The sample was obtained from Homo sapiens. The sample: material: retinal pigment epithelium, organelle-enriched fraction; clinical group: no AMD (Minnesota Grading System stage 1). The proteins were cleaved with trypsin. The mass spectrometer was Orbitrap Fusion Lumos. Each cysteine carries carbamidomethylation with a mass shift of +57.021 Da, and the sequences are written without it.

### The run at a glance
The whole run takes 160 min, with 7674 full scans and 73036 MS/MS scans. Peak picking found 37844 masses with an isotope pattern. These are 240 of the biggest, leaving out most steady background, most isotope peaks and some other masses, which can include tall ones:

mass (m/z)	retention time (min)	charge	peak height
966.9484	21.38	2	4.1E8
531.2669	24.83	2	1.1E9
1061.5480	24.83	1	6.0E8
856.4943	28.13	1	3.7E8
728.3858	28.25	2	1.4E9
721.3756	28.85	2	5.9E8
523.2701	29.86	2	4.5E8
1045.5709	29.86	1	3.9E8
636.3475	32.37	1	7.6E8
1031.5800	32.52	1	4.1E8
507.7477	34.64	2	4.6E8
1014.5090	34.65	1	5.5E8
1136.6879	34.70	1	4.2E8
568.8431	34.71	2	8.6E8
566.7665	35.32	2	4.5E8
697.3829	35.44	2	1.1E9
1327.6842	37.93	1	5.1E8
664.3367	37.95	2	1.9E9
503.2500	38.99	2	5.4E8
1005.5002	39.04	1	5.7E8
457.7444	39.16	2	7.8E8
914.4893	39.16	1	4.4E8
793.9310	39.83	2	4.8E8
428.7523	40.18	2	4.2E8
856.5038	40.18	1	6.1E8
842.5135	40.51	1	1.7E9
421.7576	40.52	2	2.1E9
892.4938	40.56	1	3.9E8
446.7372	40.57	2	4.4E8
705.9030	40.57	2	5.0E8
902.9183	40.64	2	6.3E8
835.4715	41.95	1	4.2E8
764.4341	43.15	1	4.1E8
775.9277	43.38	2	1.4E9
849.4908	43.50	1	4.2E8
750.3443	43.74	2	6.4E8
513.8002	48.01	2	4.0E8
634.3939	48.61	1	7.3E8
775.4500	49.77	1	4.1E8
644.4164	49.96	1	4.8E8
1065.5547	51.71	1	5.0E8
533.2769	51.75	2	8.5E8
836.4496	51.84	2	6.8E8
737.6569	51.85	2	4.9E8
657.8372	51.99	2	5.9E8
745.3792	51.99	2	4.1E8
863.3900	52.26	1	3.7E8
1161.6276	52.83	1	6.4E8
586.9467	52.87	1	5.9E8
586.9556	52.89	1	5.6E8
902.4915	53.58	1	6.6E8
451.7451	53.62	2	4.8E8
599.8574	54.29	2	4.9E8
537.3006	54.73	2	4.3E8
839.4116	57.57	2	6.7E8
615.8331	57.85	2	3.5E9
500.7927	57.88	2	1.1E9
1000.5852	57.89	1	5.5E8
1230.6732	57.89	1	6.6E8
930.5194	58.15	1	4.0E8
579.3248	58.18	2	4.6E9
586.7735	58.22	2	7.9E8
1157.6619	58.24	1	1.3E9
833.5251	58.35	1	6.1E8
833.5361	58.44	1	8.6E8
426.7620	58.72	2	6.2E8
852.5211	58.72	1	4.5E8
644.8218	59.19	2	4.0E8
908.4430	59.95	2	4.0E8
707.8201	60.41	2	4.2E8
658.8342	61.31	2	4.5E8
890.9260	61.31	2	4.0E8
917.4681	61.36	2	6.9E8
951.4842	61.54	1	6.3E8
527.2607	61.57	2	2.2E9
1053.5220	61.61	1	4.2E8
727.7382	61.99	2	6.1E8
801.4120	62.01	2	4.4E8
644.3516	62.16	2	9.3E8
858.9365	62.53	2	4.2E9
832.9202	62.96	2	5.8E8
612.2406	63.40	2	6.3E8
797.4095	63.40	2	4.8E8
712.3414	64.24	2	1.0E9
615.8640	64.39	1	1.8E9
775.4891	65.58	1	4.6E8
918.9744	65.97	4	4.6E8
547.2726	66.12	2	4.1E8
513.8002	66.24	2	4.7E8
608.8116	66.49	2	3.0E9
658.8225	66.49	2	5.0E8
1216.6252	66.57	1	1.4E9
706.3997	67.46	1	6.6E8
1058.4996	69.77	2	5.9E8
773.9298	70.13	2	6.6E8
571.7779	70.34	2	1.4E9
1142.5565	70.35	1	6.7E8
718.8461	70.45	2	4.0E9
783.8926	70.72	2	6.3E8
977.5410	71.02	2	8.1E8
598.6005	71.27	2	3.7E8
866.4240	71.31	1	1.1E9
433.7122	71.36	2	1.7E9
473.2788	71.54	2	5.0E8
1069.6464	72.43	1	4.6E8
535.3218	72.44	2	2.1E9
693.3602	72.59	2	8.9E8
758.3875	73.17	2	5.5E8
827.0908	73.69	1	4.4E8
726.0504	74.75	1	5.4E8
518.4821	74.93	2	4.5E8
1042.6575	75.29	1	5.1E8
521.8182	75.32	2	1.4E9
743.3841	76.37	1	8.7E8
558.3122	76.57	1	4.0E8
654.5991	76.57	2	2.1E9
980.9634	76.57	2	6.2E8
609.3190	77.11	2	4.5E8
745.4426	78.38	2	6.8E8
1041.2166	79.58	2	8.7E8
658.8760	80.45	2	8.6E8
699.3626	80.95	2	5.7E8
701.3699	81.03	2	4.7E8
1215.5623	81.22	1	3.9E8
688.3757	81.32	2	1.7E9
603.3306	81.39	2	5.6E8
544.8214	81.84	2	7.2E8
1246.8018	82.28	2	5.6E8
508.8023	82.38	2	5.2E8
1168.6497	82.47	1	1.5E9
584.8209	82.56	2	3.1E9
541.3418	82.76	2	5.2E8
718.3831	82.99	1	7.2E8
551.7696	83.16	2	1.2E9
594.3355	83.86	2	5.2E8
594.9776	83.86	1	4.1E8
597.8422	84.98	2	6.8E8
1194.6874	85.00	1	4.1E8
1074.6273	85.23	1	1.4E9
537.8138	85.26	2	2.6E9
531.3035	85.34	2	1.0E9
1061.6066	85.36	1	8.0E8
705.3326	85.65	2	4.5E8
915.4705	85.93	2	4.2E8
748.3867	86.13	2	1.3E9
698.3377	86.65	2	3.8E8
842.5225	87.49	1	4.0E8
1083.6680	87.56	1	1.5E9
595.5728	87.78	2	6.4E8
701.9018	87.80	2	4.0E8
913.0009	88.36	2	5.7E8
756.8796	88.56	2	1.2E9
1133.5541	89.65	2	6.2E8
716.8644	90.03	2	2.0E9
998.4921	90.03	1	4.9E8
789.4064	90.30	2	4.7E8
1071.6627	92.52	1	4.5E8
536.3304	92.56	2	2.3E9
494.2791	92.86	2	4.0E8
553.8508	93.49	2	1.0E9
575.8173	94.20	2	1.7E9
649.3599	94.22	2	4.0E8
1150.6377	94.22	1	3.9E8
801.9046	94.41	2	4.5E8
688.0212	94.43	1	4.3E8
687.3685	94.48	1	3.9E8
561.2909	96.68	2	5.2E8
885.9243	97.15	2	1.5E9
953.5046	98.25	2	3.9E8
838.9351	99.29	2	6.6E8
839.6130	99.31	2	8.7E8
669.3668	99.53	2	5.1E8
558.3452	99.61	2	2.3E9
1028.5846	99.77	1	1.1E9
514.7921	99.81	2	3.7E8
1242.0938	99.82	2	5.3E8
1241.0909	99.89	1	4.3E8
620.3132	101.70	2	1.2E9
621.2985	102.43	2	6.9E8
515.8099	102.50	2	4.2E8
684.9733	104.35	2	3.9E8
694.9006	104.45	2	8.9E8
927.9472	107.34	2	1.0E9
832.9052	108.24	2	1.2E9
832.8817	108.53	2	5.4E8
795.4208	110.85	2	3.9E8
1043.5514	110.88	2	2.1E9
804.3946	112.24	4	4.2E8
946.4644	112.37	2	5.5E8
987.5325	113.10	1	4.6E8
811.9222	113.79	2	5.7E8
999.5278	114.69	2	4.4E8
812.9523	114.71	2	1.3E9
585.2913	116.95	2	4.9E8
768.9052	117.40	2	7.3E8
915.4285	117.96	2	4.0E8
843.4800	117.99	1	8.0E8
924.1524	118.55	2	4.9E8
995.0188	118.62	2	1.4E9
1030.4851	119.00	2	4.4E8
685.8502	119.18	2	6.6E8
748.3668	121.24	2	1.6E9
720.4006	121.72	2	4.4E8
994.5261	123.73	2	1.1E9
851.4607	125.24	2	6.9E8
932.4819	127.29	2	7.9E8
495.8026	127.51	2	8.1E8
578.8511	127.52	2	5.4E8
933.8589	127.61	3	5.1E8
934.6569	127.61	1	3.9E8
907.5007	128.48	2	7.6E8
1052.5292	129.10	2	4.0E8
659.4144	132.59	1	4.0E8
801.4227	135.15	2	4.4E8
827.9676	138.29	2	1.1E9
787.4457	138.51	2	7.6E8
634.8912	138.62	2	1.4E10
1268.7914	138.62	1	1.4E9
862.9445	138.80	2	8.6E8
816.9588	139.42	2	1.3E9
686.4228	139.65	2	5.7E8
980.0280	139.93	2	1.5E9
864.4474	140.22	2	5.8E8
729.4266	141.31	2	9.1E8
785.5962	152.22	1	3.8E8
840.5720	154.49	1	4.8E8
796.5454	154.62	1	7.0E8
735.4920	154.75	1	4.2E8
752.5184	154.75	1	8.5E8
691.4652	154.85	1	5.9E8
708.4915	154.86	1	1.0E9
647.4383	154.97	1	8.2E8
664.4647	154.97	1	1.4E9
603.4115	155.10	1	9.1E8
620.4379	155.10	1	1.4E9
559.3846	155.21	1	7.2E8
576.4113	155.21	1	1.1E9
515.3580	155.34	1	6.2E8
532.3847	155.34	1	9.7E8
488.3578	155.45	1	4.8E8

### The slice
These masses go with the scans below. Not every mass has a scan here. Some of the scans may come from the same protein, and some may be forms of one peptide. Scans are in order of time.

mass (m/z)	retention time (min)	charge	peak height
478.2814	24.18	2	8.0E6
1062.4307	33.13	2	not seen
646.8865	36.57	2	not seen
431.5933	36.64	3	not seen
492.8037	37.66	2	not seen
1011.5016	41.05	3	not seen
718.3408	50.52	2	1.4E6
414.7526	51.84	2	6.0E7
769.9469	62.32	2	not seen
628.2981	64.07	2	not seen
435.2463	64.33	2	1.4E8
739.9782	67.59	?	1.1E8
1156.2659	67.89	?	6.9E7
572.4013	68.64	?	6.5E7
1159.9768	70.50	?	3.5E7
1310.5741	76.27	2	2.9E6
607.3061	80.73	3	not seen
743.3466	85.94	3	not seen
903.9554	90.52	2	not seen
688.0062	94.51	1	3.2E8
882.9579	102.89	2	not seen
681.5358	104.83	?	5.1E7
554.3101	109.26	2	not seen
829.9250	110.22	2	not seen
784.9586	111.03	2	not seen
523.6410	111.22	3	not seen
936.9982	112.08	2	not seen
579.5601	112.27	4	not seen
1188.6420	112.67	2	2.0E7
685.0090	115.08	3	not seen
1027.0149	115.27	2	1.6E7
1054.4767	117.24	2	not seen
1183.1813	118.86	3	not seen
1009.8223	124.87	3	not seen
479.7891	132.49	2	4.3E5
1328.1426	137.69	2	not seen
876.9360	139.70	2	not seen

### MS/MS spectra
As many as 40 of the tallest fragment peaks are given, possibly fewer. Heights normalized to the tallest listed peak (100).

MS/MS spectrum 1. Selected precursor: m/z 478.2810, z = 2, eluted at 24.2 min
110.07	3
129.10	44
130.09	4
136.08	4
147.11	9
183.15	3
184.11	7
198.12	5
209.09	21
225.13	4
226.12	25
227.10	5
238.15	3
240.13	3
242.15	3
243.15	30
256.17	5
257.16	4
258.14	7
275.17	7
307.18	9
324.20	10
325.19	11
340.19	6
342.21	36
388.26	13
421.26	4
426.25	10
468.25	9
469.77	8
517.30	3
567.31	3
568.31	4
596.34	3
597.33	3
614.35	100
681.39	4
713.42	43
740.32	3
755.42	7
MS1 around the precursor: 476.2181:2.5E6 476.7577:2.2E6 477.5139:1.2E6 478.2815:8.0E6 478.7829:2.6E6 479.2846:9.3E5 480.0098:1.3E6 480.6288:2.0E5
Peptide: NKVPELQK (very strong)
Peak assignments: y1 at 147.11 | y2 at 275.17 | y3 at 388.26 | y4 at 517.30 | y5 at 614.35 | y6 at 713.42 | y7 2+ at 421.26 | b2 at 243.15 | b3 at 342.21 | b5 at 568.31 | b6 at 681.39 | y1-H2O at 129.10 | y1-NH3 at 130.09 | y2-H2O at 257.16 | y2-NH3 at 258.14 | y5-H2O at 596.34 | y5-NH3 at 597.33 | b2-H2O at 225.13 | b2-NH3 at 226.12 | b3-H2O at 324.20 | b3-NH3 at 325.19 | p-NH3 2+ at 469.77 | int PE-H2O at 209.09 | int PE at 227.10 | int LQ at 242.15 | int PEL at 340.19 | int PELQ at 468.25

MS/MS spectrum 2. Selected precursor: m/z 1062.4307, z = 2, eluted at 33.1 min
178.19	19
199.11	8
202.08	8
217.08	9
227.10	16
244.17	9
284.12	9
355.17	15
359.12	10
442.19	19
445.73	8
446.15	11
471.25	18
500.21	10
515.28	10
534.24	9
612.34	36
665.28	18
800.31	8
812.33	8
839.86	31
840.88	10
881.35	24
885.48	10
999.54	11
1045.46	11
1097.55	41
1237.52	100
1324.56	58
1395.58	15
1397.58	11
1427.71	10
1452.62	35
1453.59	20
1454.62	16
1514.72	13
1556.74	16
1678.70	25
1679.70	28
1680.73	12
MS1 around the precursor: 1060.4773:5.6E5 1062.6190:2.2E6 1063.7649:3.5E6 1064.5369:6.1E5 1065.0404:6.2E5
Peptide: DEGGSPEGASPSTASEMEEEK (strong)
Peak assignments: y4 at 534.24 | y5 at 665.28 | y7 at 881.35 | y11 at 1237.52 | y12 at 1324.56 | y13 at 1395.58 | y14 at 1452.62 | y16 at 1678.70 | y16 2+ at 839.86 | b4 at 359.12 | b5 at 446.15 | b9 at 800.31 | a2 at 217.08 | int PE-CO at 199.11 | int GGS at 202.08 | int PE at 227.10 | int PEG at 284.12 | int PEGAS at 442.19 | y16 13C at 1679.70

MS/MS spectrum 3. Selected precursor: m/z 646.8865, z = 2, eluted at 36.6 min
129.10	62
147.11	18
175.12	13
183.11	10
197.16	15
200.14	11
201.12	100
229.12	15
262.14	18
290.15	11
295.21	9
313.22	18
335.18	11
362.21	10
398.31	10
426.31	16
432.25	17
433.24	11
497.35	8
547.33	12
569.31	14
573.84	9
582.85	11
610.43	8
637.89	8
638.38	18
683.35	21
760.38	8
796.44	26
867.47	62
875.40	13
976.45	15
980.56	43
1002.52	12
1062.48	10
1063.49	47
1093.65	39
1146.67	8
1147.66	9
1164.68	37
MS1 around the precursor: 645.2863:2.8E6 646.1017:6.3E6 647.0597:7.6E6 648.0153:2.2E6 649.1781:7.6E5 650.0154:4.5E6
Peptide: KALLALNHGLDK (very strong)
Peak assignments: y1 at 147.11 | y2 at 262.14 | y4 at 432.25 | y5 at 569.31 | y6 at 683.35 | y7 at 796.44 | y8 at 867.47 | y9 at 980.56 | y10 at 1093.65 | y10 2+ at 547.33 | y11 at 1164.68 | y11 2+ at 582.85 | b2 at 200.14 | b3 at 313.22 | b4 at 426.31 | b5 at 497.35 | b6 at 610.43 | b11 at 1146.67 | b11 2+ at 573.84 | y1-H2O at 129.10 | y11-NH3 at 1147.66 | b2-NH3 at 183.11 | b3-H2O at 295.21 | a4 at 398.31 | p-H2O 2+ at 637.89 | p-NH3 2+ at 638.38 | int LD-CO at 201.12 | int LD at 229.12

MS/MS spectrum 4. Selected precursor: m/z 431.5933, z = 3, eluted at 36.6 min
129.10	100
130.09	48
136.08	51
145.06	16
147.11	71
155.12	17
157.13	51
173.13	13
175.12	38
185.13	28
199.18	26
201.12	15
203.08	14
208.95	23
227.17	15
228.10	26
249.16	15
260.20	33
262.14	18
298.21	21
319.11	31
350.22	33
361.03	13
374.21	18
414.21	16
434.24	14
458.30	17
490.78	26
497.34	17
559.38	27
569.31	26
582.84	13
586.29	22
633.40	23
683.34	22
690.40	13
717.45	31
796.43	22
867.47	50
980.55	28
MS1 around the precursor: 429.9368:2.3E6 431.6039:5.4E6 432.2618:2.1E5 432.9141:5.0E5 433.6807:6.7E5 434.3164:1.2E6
The same neutral mass as scan 3, at another charge and at about the same time. The peaks in common include scan 3's y1, y2, y5, y6, y7, y8, y9 and y11 2+.
Peptide: KALLALNHGLDK (very strong)
Peak assignments: y1 at 147.11 | y2 at 262.14 | y5 at 569.31 | y6 at 683.34 | y7 at 796.43 | y8 at 867.47 | y8 2+ at 434.24 | y9 at 980.55 | y9 2+ at 490.78 | y11 2+ at 582.84 | b5 at 497.34 | y1-H2O at 129.10 | y1-NH3 at 130.09 | int ALL at 298.21

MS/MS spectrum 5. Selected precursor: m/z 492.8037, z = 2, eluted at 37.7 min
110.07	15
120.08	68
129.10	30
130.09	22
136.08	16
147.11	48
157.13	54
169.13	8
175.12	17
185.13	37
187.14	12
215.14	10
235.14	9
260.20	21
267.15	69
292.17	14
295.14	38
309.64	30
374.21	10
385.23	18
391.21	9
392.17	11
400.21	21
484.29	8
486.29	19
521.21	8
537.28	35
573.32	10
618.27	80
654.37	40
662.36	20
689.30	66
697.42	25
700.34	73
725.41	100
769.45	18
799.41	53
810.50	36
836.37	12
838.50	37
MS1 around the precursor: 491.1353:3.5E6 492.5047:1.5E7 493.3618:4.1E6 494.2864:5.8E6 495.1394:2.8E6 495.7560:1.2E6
Peptide: RMVVPAALK (very strong)
Peak assignments: y1 at 147.11 | y2 at 260.20 | b4 at 486.29 | b5 2+ at 292.17 | b6 at 654.37 | b7 at 725.41 | b8 at 838.50 | y1-H2O at 129.10 | y1-NH3 at 130.09 | a7 at 697.42 | a8 at 810.50 | p-NH3 2+ at 484.29
Further peaks fit a co-eluting peptide: FFAPECGR/2 at m/z 492.22, with y1 at 175.12 | b2 at 295.14 | y3 at 392.17 | y4 at 521.21 | y5 at 618.27 | y6 at 689.30 | y7 at 836.37

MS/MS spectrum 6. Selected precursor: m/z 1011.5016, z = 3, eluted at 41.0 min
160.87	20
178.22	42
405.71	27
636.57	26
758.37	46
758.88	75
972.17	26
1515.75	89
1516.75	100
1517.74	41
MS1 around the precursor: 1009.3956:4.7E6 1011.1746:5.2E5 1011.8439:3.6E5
Peptide: unassigned

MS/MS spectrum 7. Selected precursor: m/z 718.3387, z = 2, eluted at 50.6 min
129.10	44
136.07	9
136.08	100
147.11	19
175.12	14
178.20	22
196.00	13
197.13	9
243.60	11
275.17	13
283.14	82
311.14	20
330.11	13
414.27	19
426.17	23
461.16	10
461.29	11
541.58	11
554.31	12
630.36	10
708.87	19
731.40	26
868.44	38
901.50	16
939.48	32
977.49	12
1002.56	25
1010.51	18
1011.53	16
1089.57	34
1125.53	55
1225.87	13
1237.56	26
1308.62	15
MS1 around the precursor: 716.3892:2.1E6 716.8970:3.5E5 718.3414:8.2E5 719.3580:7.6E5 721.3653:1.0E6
Peptide: YFDAATTEYVQK (very strong)
Peak assignments: y1 at 147.11 | y2 at 275.17 | y7 at 868.44 | y8 at 939.48 | y9 at 1010.51 | y10 at 1125.53 | b2 at 311.14 | b3 at 426.17 | y1-H2O at 129.10 | a2 at 283.14 | Imm-Y at 136.08

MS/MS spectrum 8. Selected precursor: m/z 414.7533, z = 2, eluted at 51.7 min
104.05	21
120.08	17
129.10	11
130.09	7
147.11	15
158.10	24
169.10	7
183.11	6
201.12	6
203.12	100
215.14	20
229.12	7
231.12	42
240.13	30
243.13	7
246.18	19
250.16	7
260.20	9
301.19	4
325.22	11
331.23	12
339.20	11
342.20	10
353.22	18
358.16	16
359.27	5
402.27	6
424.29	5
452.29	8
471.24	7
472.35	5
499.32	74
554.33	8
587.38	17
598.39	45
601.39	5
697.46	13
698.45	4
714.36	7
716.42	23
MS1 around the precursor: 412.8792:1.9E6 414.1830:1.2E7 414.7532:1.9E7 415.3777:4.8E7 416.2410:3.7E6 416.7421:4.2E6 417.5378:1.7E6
Peptide: MVVPAALK (very strong)
Peak assignments: y1 at 147.11 | y2 at 260.20 | y3 at 331.23 | y4 at 402.27 | y5 at 499.32 | y5 2+ at 250.16 | y6 at 598.39 | y7 at 697.46 | b2 at 231.12 | y1-H2O at 129.10 | y1-NH3 at 130.09 | a2 at 203.12 | int PA at 169.10 | int PAA at 240.13 | int VPAA at 339.20 | int PAAL at 353.22 | Imm-M at 104.05

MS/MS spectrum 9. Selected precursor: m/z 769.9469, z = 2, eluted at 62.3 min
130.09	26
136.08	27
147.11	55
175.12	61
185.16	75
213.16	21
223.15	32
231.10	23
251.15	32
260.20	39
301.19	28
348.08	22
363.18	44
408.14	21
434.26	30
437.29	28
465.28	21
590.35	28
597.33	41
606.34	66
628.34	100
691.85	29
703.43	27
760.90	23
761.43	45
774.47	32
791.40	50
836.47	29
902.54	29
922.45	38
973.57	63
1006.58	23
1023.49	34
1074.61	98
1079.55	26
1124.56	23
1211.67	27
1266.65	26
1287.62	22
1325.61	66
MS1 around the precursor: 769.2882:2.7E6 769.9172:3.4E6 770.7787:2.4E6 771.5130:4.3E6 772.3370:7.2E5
Peptide: LTLHTAQALGVSSLK (very strong)
Peak assignments: y1 at 147.11 | y2 at 260.20 | y4 at 434.26 | y6 at 590.35 | y7 at 703.43 | y8 at 774.47 | y9 at 902.54 | y10 at 973.57 | y11 at 1074.61 | y12 at 1211.67 | y12 2+ at 606.34 | b4 at 465.28 | b8 at 836.47 | b10 at 1006.58 | y1-NH3 at 130.09 | y12-H2O 2+ at 597.33 | a4 at 437.29 | p-NH3 2+ at 761.43 | int LH-CO at 223.15 | int LH at 251.15

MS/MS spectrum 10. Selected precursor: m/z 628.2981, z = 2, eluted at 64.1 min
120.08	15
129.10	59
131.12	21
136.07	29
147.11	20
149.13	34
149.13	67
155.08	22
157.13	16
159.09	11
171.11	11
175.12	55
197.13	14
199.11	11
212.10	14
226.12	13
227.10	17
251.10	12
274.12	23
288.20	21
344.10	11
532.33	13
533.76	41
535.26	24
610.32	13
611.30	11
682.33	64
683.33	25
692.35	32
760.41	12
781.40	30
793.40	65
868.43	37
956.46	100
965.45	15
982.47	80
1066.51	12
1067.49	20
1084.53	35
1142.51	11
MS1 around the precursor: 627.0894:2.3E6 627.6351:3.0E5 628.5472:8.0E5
Peptide: LCNSVFSMAAR (very strong)
Peak assignments: y1 at 175.12 | y5 at 535.26 | y6 at 682.33 | y7 at 781.40 | y8 at 868.43 | y9 at 982.47 | y10 at 1142.51 | b2 at 274.12 | y9-NH3 at 965.45 | Imm-F at 120.08
Further peaks fit a co-eluting peptide: ATQYTCMLLR/2 at m/z 628.81, with y2 at 288.20 | y4 at 532.33 | y5 at 692.35 | y6 at 793.40 | y7 at 956.46 | y8 at 1084.53

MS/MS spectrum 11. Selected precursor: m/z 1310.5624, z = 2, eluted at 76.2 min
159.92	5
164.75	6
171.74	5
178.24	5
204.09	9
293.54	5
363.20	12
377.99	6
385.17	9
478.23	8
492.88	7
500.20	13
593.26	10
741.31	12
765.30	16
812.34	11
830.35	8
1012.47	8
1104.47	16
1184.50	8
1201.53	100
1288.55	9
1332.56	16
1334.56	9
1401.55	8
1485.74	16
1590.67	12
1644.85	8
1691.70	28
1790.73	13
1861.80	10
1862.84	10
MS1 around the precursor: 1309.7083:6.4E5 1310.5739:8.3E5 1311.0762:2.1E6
Peptide: PTADDTSAAVTEEMPPLEGDDDTSR (very strong)
Peak assignments: y3 at 363.20 | y4 at 478.23 | y5 at 593.26 | y7 at 765.30 | y10 at 1104.47 | y11 at 1201.53 | y12 at 1332.56 | y14 at 1590.67 | y15 at 1691.70 | y17 at 1861.80 | b4 at 385.17 | b5 at 500.20 | b9 at 830.35 | b13 at 1288.55 | y11-NH3 at 1184.50 | b8-H2O at 741.31 | b9-H2O at 812.34 | b11-H2O at 1012.47

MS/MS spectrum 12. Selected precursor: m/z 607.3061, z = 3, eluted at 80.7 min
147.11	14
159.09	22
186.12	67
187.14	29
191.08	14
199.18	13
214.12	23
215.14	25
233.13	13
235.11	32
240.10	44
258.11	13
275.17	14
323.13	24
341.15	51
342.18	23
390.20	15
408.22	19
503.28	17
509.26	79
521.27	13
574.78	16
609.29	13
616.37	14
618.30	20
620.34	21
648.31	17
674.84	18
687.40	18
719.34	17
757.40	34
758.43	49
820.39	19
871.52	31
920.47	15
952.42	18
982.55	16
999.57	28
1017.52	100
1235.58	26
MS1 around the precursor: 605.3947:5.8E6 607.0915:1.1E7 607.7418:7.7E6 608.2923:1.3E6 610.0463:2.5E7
Peptide: EQTLISMPYHVCTLK (very strong)
Peak assignments: y1 at 147.11 | y4 at 521.27 | y5 at 620.34 | y6 at 757.40 | y7 at 920.47 | y8 at 1017.52 | y8 2+ at 509.26 | y9 2+ at 574.78 | y10 at 1235.58 | y10 2+ at 618.30 | y11 2+ at 674.84 | b2 at 258.11 | y10-H2O 2+ at 609.29 | b2-H2O at 240.10 | b3-H2O at 341.15 | int TL-CO at 187.14 | int TL at 215.14

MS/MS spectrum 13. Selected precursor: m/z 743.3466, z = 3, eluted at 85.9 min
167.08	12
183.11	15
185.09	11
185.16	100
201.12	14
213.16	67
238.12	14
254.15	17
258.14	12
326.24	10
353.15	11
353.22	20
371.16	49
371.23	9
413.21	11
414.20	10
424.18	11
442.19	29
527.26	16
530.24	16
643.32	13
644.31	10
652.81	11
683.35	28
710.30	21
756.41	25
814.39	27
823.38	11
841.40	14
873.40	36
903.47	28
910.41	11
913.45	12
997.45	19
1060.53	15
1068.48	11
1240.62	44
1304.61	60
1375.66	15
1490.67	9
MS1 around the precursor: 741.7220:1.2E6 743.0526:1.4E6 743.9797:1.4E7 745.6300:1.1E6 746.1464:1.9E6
Peptide: TGAHYILFPCASSLCGCSVK (strong)
Peak assignments: y6 at 710.30 | y7 at 823.38 | y8 at 910.41 | y9 at 997.45 | y10 at 1068.48 | b5 at 530.24 | b6 at 643.32 | b7 at 756.41 | b8 at 903.47 | y4-H2O 2+ at 238.12

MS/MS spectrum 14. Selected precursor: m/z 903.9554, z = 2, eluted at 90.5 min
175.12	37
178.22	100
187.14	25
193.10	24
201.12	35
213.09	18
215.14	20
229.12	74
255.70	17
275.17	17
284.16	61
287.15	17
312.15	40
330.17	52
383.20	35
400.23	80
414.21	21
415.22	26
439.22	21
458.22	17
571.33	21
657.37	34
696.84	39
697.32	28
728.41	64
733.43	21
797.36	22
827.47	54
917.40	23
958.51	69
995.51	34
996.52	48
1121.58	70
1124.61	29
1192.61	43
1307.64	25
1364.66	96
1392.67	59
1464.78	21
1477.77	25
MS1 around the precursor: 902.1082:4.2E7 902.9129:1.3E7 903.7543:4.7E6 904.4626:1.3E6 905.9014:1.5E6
Peptide: VETIGDAYMVASGLPQR (very strong)
Peak assignments: y1 at 175.12 | y3 at 400.23 | y6 at 657.37 | y7 at 728.41 | y8 at 827.47 | y9 at 958.51 | y10 at 1121.58 | y11 at 1192.61 | y12 at 1307.64 | y13 at 1364.66 | b2 at 229.12 | b3 at 330.17 | y3-NH3 at 383.20 | b3-H2O at 312.15 | a2 at 201.12 | int TI-CO at 187.14 | int TI at 215.14

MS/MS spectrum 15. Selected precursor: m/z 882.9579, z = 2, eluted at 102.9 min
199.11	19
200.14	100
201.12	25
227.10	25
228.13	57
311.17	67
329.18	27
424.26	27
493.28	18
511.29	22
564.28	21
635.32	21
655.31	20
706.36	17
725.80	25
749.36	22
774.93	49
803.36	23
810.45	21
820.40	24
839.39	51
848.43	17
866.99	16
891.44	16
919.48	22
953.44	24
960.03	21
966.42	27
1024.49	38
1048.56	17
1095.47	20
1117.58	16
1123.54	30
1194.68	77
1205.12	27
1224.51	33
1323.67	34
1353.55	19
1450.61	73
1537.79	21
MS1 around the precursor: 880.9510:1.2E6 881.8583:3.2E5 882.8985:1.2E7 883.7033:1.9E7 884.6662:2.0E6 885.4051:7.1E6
Peptide: NITLSLVANPSHLEAAD (very strong)
Peak assignments: y6 at 655.31 | y8 at 839.39 | y9 at 953.44 | y10 at 1024.49 | y11 at 1123.54 | y13 at 1323.67 | y15 at 1537.79 | b2 at 228.13 | b3 at 329.18 | b3-H2O at 311.17 | b4-H2O at 424.26 | b5-H2O at 511.29 | a2 at 200.14 | int LS at 201.12 | int PSHLE at 564.28 | int PSHLEA at 635.32

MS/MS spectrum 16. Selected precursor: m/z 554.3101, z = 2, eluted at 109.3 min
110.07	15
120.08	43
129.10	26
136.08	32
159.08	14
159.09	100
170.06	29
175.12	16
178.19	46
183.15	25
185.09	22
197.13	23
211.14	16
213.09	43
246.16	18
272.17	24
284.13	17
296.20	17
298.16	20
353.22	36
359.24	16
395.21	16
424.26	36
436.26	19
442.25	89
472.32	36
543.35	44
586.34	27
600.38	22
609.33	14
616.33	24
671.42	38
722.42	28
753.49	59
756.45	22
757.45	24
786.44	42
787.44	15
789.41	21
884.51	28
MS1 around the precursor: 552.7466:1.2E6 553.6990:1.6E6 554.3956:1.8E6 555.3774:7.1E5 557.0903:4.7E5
Peptide: [Gln->pyro-Glu]-QLPDAQLLAR (very strong)
Peak assignments: y1 at 175.12 | y2 at 246.16 | y3 at 359.24 | y4 at 472.32 | y5 at 600.38 | y6 at 671.42 | y7 at 786.44 | y8 2+ at 442.25 | a2 at 197.13 | int PDA at 284.13

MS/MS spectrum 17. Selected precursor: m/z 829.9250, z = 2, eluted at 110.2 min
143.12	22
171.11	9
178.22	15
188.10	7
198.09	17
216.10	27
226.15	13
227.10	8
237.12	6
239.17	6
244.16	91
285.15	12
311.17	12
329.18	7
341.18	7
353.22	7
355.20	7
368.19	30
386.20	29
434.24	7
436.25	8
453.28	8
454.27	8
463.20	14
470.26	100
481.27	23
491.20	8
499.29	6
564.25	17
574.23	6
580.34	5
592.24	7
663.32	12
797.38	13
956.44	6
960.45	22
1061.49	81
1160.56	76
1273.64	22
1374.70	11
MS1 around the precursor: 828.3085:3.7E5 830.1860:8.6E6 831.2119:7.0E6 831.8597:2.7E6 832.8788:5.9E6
Peptide: GINTLVTYD[Dehydrated]MVPEPK (strong)
Peak assignments: y2 at 244.16 | y4 at 470.26 | y7 at 797.38 | y8 at 960.45 | y9 at 1061.49 | y10 at 1160.56 | y11 at 1273.64 | y12 at 1374.70 | b2 at 171.11 | b3 at 285.15 | b4 at 386.20 | b5 at 499.29 | y2-H2O at 226.15 | y3-H2O at 355.20 | b4-H2O at 368.19 | b5-H2O at 481.27 | b6-H2O at 580.34 | a2 at 143.12 | int NT-CO at 188.10 | int NT-H2O at 198.09 | int NT at 216.10 | int PE at 227.10 | int INT-H2O at 311.17 | int INT at 329.18 | int YD[Dehydrated]MV at 491.20

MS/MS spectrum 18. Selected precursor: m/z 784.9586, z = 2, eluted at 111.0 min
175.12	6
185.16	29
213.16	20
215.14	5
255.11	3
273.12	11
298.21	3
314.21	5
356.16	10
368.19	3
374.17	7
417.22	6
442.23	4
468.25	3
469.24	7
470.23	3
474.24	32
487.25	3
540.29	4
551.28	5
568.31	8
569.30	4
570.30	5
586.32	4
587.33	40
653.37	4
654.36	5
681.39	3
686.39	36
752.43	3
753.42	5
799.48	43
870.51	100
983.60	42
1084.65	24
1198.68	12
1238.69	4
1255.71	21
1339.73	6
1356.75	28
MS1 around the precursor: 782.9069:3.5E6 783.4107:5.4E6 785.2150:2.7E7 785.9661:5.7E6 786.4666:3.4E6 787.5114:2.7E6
Peptide: VLTGNTIALVLGGGGAR (very strong)
Peak assignments: y1 at 175.12 | y5 at 417.22 | y6 at 474.24 | y7 at 587.33 | y8 at 686.39 | y9 at 799.48 | y10 at 870.51 | y11 at 983.60 | y12 at 1084.65 | y13 at 1198.68 | y14 at 1255.71 | y15 at 1356.75 | b2 at 213.16 | b3 at 314.21 | b6 at 586.32 | y7-NH3 at 570.30 | y14-NH3 at 1238.69 | y15-NH3 at 1339.73 | b5-NH3 at 468.25 | b6-H2O at 568.31 | b7-H2O at 681.39 | b8-H2O at 752.43 | b8-NH3 at 753.42 | a2 at 185.16 | int LT at 215.14 | int TGN-H2O at 255.11 | int TGN at 273.12 | int IAL at 298.21 | int TGNT at 374.17

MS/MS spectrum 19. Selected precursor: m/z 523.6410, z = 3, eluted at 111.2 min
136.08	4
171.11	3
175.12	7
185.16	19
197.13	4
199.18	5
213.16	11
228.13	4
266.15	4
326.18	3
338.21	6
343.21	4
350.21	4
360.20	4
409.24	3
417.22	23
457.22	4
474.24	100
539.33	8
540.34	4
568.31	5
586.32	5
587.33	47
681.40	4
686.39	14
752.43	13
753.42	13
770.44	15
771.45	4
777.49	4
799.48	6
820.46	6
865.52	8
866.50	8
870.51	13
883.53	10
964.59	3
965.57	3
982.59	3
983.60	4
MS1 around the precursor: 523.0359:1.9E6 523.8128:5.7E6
The same neutral mass as scan 18, at another charge and at about the same time. Shared peaks include scan 18's y1, y5, y6, y7, y8, y9, y10 and y11.
Peptide: VLTGNTIALVLGGGGAR (very strong)
Peak assignments: y1 at 175.12 | y4 at 360.20 | y5 at 417.22 | y6 at 474.24 | y7 at 587.33 | y8 at 686.39 | y9 at 799.48 | y10 at 870.51 | y11 at 983.60 | b2 at 213.16 | b6 at 586.32 | b8 at 770.44 | b9 at 883.53 | b10 at 982.59 | y6-NH3 at 457.22 | b6-H2O at 568.31 | b7-H2O at 681.40 | b8-H2O at 752.43 | b9-H2O at 865.52 | b9-NH3 at 866.50 | b10-H2O at 964.59 | b10-NH3 at 965.57 | a2 at 185.16 | int LG at 171.11 | int LGG at 228.13

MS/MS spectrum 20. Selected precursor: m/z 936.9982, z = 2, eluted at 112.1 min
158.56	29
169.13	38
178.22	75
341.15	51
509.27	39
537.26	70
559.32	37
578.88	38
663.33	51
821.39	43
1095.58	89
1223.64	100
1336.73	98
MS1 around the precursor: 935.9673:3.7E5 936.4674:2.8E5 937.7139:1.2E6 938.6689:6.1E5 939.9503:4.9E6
Peptide: [Gln->pyro-Glu]-QTQPVLQSQVENLLHR (strong)
Peak assignments: y9 at 1095.58 | y10 at 1223.64 | y11 at 1336.73 | b3 at 341.15 | b5 at 537.26 | a5 at 509.27

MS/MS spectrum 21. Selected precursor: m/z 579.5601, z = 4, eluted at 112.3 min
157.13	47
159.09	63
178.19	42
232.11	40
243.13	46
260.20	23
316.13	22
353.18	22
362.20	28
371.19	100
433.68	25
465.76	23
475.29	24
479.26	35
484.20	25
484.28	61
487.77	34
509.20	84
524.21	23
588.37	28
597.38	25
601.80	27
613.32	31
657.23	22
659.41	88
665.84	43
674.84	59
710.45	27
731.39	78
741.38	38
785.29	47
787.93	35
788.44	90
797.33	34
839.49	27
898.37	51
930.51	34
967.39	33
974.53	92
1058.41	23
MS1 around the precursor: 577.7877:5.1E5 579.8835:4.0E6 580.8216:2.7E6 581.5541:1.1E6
Peptide: IEQLEQLLEENHEIISHIK (very strong)
Peak assignments: y2 at 260.20 | y5 at 597.38 | y6 at 710.45 | y7 at 839.49 | y11 2+ at 674.84 | y12 2+ at 731.39 | y13 2+ at 787.93 | b2 at 243.13 | b3 at 371.19 | b4 at 484.28 | b5 at 613.32 | b6 at 741.38 | y10-NH3 2+ at 601.80 | y11-H2O 2+ at 665.84 | b3-H2O at 353.18
Further peaks fit a co-eluting peptide: ALWEALLNTK/2 at m/z 579.83, with y3 at 362.20 | y4 at 475.29 | y5 at 588.37 | y6 at 659.41 | y8 at 974.53

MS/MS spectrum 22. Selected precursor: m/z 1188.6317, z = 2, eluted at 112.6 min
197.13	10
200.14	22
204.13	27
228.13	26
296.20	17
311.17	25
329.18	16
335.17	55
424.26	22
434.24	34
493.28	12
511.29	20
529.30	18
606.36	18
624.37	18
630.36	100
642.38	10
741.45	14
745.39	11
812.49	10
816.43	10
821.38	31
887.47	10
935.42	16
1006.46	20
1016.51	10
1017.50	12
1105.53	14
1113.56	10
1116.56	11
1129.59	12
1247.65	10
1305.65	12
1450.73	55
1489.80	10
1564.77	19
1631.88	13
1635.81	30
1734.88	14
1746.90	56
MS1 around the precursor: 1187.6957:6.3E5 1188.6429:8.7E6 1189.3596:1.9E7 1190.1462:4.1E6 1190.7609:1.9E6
Relative to scan 15, the neutral mass is about 611.35 Da heavier. Recurring here: that scan's b2 and b3. Moved by the same mass: scan 15's y8 to 1450.73 (y14 here), y9 to 1564.77 (y15 here), y10 to 1635.81 (y16 here), y11 to 1734.88 (y17 here).
Peptide: NITLSLVANPSHLEAADPVVMGK (very strong)
Peak assignments: y2 at 204.13 | y3 at 335.17 | y4 at 434.24 | y6 at 630.36 | y7 at 745.39 | y8 at 816.43 | y9 at 887.47 | y10 at 1016.51 | y11 at 1129.59 | y14 at 1450.73 | y15 at 1564.77 | y16 at 1635.81 | y17 at 1734.88 | b2 at 228.13 | b3 at 329.18 | b5 at 529.30 | b6 at 642.38 | b7 at 741.45 | b8 at 812.49 | b14 at 1489.80 | b16 at 1631.88 | b17 at 1746.90 | b3-H2O at 311.17 | b4-H2O at 424.26 | b5-H2O at 511.29 | b6-H2O at 624.37 | a2 at 200.14 | int PV at 197.13 | int PVV at 296.20 | y10 13C at 1017.50

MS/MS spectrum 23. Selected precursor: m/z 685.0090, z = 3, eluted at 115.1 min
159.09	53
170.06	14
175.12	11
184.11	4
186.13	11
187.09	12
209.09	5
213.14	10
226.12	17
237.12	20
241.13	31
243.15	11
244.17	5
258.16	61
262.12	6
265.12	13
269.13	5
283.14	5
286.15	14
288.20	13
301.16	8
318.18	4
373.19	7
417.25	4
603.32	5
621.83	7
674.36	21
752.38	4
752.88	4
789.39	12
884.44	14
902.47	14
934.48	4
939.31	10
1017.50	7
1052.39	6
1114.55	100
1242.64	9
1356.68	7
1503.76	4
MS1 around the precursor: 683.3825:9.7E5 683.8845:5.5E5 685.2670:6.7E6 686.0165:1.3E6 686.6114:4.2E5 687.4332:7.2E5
Peptide: WVTYFNKPDIDAWELR (very strong)
Peak assignments: y1 at 175.12 | y2 at 288.20 | y3 at 417.25 | y4 at 603.32 | y5 at 674.36 | y6 at 789.39 | y7 at 902.47 | y8 at 1017.50 | y9 at 1114.55 | y10 at 1242.64 | y10 2+ at 621.83 | y11 at 1356.68 | y12 at 1503.76 | y12 2+ at 752.38 | y14 2+ at 884.44 | b2 at 286.15 | a2 at 258.16 | int TY-CO at 237.12 | int NK at 243.15 | int FN at 262.12 | int TY at 265.12 | Imm-W at 159.09 | y12 2+ 13C at 752.88

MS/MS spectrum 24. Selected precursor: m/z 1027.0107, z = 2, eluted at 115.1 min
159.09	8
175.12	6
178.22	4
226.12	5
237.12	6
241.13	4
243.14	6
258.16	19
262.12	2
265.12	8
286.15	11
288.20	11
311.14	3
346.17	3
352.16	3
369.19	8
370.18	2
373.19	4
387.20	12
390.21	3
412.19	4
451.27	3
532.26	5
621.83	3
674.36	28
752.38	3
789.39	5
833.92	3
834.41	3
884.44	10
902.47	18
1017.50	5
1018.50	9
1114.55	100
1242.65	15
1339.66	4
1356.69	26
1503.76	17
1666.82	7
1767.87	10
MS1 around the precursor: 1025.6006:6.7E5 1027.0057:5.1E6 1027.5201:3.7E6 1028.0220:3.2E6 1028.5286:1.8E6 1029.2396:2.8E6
Same neutral mass as scan 23, at another charge and at about the same time. Shared peaks include that scan's y8, y9, y10, y10 2+, y11, y12, y12 2+ and y14 2+.
Peptide: WVTYFNKPDIDAWELR (very strong)
Peak assignments: y1 at 175.12 | y2 at 288.20 | y5 at 674.36 | y6 at 789.39 | y7 at 902.47 | y8 at 1017.50 | y9 at 1114.55 | y10 at 1242.65 | y10 2+ at 621.83 | y11 at 1356.69 | y12 at 1503.76 | y12 2+ at 752.38 | y13 at 1666.82 | y13 2+ at 833.92 | y14 at 1767.87 | y14 2+ at 884.44 | b2 at 286.15 | b3 at 387.20 | y11-NH3 at 1339.66 | b3-H2O at 369.19 | b4-H2O at 532.26 | a2 at 258.16 | p-NH3 2+ at 1018.50 | int TY-CO at 237.12 | int NK at 243.14 | int FN at 262.12 | int TY at 265.12 | int YF at 311.14 | int FNK at 390.21 | int TYF at 412.19 | Imm-W at 159.09 | y13 2+ 13C at 834.41

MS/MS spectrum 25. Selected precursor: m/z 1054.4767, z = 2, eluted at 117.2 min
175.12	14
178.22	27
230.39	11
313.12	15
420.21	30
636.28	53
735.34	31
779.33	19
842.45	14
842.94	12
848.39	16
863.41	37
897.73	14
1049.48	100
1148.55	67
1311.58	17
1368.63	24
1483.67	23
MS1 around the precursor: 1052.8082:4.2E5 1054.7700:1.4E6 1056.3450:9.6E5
Peptide: [Gln->pyro-Glu]-QIANSQDGYVWQVTDMNR (very strong)
Peak assignments: y1 at 175.12 | y3 at 420.21 | y5 at 636.28 | y6 at 735.34 | y7 at 863.41 | y8 at 1049.48 | y9 at 1148.55 | y11 at 1368.63 | y12 at 1483.67 | b8-H2O at 779.33

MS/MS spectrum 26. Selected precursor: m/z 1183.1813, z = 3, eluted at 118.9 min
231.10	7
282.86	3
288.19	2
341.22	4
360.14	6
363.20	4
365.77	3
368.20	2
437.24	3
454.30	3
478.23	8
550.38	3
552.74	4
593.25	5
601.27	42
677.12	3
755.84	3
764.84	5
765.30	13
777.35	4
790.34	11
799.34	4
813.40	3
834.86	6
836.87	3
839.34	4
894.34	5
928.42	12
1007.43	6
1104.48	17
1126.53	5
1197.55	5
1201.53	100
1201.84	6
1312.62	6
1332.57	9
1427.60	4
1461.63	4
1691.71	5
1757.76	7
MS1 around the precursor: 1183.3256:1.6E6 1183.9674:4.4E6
Against scan 11, the neutral mass is about 927.41 Da heavier. The peaks in common include scan 11's y3, y4, y5, y7, y10, y11, y12 and y15. Shifted by that mass: scan 11's b9 to 1757.76 (b18 here).
Peptide: LGLGIDEDDPTADDTSAAVTEEMPPLEGDDDTSR (very strong)
Peak assignments: y3 at 363.20 | y4 at 478.23 | y5 at 593.25 | y7 at 765.30 | y8 at 894.34 | y9 at 1007.43 | y10 at 1104.48 | y10 2+ at 552.74 | y11 at 1201.53 | y11 2+ at 601.27 | y12 at 1332.57 | y15 at 1691.71 | b4 at 341.22 | b5 at 454.30 | b8 at 813.40 | b9 at 928.42 | b11 at 1126.53 | b12 at 1197.55 | b18 at 1757.76 | int TE at 231.10 | int TEE at 360.14 | int PPLE at 437.24

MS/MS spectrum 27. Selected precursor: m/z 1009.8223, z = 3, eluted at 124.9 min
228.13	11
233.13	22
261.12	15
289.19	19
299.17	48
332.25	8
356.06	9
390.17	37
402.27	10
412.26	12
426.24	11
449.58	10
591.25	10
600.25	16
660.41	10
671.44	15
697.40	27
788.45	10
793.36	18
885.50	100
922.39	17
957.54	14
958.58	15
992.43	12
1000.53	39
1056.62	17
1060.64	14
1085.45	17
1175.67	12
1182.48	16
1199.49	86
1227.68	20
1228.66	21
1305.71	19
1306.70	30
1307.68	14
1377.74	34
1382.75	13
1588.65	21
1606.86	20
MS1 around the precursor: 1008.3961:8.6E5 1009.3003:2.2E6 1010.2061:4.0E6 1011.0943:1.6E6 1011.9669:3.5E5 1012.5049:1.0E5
Peptide: TDREYQEYNPYEVLNLDPGATVAEIK (strong)
Peak assignments: y8 at 788.45 | y9 at 885.50 | y10 at 1000.53 | b6 at 793.36 | b7 at 922.39 | b8 at 1085.45 | b9 at 1199.49 | b9 2+ at 600.25 | b12 at 1588.65 | b9-NH3 at 1182.48 | b9-H2O 2+ at 591.25 | int LN at 228.13 | int PY-CO at 233.13 | int PY at 261.12 | int PYE at 390.17
Further peaks fit a co-eluting peptide: AVQLTQAMDTSTVGVLLAAK/2 at m/z 1009.05, with y3 at 289.19 | b3 at 299.17 | y4 at 402.27 | b4 at 412.26 | y7 at 671.44 | y13 at 1305.71

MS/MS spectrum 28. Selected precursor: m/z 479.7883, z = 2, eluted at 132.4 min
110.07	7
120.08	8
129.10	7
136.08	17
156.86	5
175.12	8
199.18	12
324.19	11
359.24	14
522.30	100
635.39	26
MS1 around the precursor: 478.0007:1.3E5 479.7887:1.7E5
Peptide: [Gln->pyro-Glu]-QVLIYLAR (very strong)
Peak assignments: y1 at 175.12 | y3 at 359.24 | y4 at 522.30 | y5 at 635.39 | b3 at 324.19 | Imm-Y at 136.08

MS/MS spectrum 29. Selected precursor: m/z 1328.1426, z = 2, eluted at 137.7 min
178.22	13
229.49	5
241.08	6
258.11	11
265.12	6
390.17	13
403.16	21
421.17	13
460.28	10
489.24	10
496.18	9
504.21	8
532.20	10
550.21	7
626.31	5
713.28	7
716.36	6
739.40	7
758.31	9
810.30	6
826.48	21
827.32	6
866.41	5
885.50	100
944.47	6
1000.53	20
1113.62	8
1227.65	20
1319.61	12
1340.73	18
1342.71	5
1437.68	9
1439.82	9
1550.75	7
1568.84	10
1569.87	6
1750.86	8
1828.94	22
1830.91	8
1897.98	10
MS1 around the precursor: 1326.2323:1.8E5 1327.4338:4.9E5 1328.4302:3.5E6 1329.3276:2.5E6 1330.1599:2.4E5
Against scan 27, this peptide measures about 372.17 Da lighter. Shared peaks include scan 27's y9 and y10. Shifted by that mass: that scan's b6 to 421.17 (b3 here), b7 to 550.21 (b4 here), b8 to 713.28 (b5 here), b9 to 827.32 (b6 here).
Peptide: EYQEYNPYEVLNLDPGATVAEIK (very strong)
Peak assignments: y4 at 460.28 | y9 at 885.50 | y10 at 1000.53 | y11 at 1113.62 | y12 at 1227.65 | y13 at 1340.73 | y14 at 1439.82 | y15 at 1568.84 | y17 at 1828.94 | b3 at 421.17 | b4 at 550.21 | b5 at 713.28 | b6 at 827.32 | b3-H2O at 403.16 | b4-H2O at 532.20 | b6-NH3 at 810.30 | a2 at 265.12 | p-NH3 2+ at 1319.61 | int QE at 258.11 | int PYE at 390.17 | int PYEV at 489.24 | int EYNP at 504.21 | int PYEVLN at 716.36

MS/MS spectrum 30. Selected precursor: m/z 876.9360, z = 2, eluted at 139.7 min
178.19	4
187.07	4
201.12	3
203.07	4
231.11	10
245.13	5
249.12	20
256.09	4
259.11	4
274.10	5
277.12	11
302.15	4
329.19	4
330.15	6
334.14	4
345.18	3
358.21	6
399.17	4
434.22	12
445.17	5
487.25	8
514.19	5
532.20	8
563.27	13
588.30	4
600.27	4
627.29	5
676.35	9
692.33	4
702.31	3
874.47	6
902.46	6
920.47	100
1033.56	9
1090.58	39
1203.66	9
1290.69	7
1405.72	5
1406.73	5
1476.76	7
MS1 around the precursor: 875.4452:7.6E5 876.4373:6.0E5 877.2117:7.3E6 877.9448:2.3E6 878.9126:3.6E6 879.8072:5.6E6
Peptide: EFADSLGIPFLETS[Formyl]AK (weak) / EFADSLGIPFLET[Formyl]SAK (very weak)
The fragments leave the site open.
Peak assignments, assuming the first: y4 at 434.22 | y5 at 563.27 | y6 at 676.35 | y8 at 920.47 | y9 at 1033.56 | y10 at 1090.58 | y11 at 1203.66 | y12 at 1290.69 | y13 at 1405.72 | y14 at 1476.76 | b2 at 277.12 | y2-NH3 at 201.12 | y8-H2O at 902.46 | b2-H2O at 259.11 | b3-H2O at 330.15 | b4-H2O at 445.17 | b5-H2O at 532.20 | b7-H2O at 702.31 | a2 at 249.12 | int AD at 187.07 | int DS at 203.07 | int PF at 245.13 | int ADS-H2O at 256.09 | int ADS at 274.10 | int FAD at 334.14 | int IPF at 358.21 | int PFLE at 487.25 | int PFLET at 588.30 | y13 13C at 1406.73

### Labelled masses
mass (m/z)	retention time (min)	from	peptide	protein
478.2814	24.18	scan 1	NKVPELQK	COX7A2L
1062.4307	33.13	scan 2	DEGGSPEGASPSTASEMEEEK	PNPLA6
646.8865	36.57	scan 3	KALLALNHGLDK	STIM1
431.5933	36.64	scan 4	KALLALNHGLDK	STIM1
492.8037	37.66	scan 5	RMVVPAALK	RPL13A (or a close relative)
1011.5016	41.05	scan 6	unlabelled	-
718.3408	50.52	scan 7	YFDAATTEYVQK	FBP2
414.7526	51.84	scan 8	MVVPAALK	RPL13A (or a close relative)
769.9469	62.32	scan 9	LTLHTAQALGVSSLK	MAN2A2
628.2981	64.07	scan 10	LCNSVFSMAAR	ZZEF1
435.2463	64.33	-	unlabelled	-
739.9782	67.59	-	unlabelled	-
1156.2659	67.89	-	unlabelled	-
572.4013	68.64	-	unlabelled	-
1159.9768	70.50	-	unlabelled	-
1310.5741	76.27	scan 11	PTADDTSAAVTEEMPPLEGDDDTSR	HSP90AA1 (or a close relative)
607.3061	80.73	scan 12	EQTLISMPYHVCTLK	SEC63
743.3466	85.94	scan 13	TGAHYILFPCASSLCGCSVK	FAM234A
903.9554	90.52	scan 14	VETIGDAYMVASGLPQR	GUCY2D
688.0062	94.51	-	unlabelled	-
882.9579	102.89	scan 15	NITLSLVANPSHLEAAD	OGDH
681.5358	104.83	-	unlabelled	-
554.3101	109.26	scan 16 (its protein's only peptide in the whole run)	[Gln->pyro-Glu]-QLPDAQLLAR	PTGS1 (rests on one peptide)
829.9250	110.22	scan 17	GINTLVTYD[Dehydrated]MVPEPK	COX5A
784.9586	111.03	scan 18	VLTGNTIALVLGGGGAR	PNPLA6
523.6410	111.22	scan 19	VLTGNTIALVLGGGGAR	PNPLA6
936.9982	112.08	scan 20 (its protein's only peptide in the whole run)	[Gln->pyro-Glu]-QTQPVLQSQVENLLHR	MCM3AP (rests on one peptide)
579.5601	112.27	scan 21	IEQLEQLLEENHEIISHIK	MAN2A2
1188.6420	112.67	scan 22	NITLSLVANPSHLEAADPVVMGK	OGDH
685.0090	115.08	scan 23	WVTYFNKPDIDAWELR	COX5A
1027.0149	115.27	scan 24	WVTYFNKPDIDAWELR	COX5A
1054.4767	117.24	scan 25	[Gln->pyro-Glu]-QIANSQDGYVWQVTDMNR	RO60
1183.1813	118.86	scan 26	LGLGIDEDDPTADDTSAAVTEEMPPLEGDDDTSR	HSP90AA1
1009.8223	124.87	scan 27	TDREYQEYNPYEVLNLDPGATVAEIK	SEC63
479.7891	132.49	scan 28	[Gln->pyro-Glu]-QVLIYLAR	CPD
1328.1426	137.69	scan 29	EYQEYNPYEVLNLDPGATVAEIK	SEC63
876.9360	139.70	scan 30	EFADSLGIPFLETS[Formyl]AK (site uncertain)	RAB1A (or a close relative)

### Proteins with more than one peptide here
- Scans 2, 18 and 19: 2 peptides of Patatin-like phospholipase domain-containing protein 6 (PNPLA6, Q8IY17). These scans cover residues 973-989 and 1335-1355 of its 1375 residues.
- Scans 5 and 8: 2 peptides of Large ribosomal subunit protein uL13 (RPL13A, P40429). These scans cover residues 117-125 of its 203 residues. Each could also come from a close relative.
- Scans 9 and 21: 2 peptides of Alpha-mannosidase 2x (MAN2A2, P49641). These scans cover residues 54-72 and 938-952 of its 1150 residues.
- Scans 11 and 26: 2 peptides of Heat shock protein HSP 90-alpha (HSP90AA1, P07900). These scans cover residues 694-727 of its 732 residues. 1 of the peptides could also come from a close relative.
- Scans 12, 27 and 29: 3 peptides of Translocation protein SEC63 homolog (SEC63, Q9UGP8). These scans cover residues 96-121 and 660-674 of its 760 residues.
- Scans 15 and 22: 2 peptides of 2-oxoglutarate dehydrogenase complex component E1 (OGDH, Q02218). These scans cover residues 365-387 of its 1023 residues.
- Scans 17, 23 and 24: 2 peptides of Cytochrome c oxidase subunit 5A, mitochondrial (COX5A, P20674). These scans cover residues 56-71 and 73-87 of its 150 residues.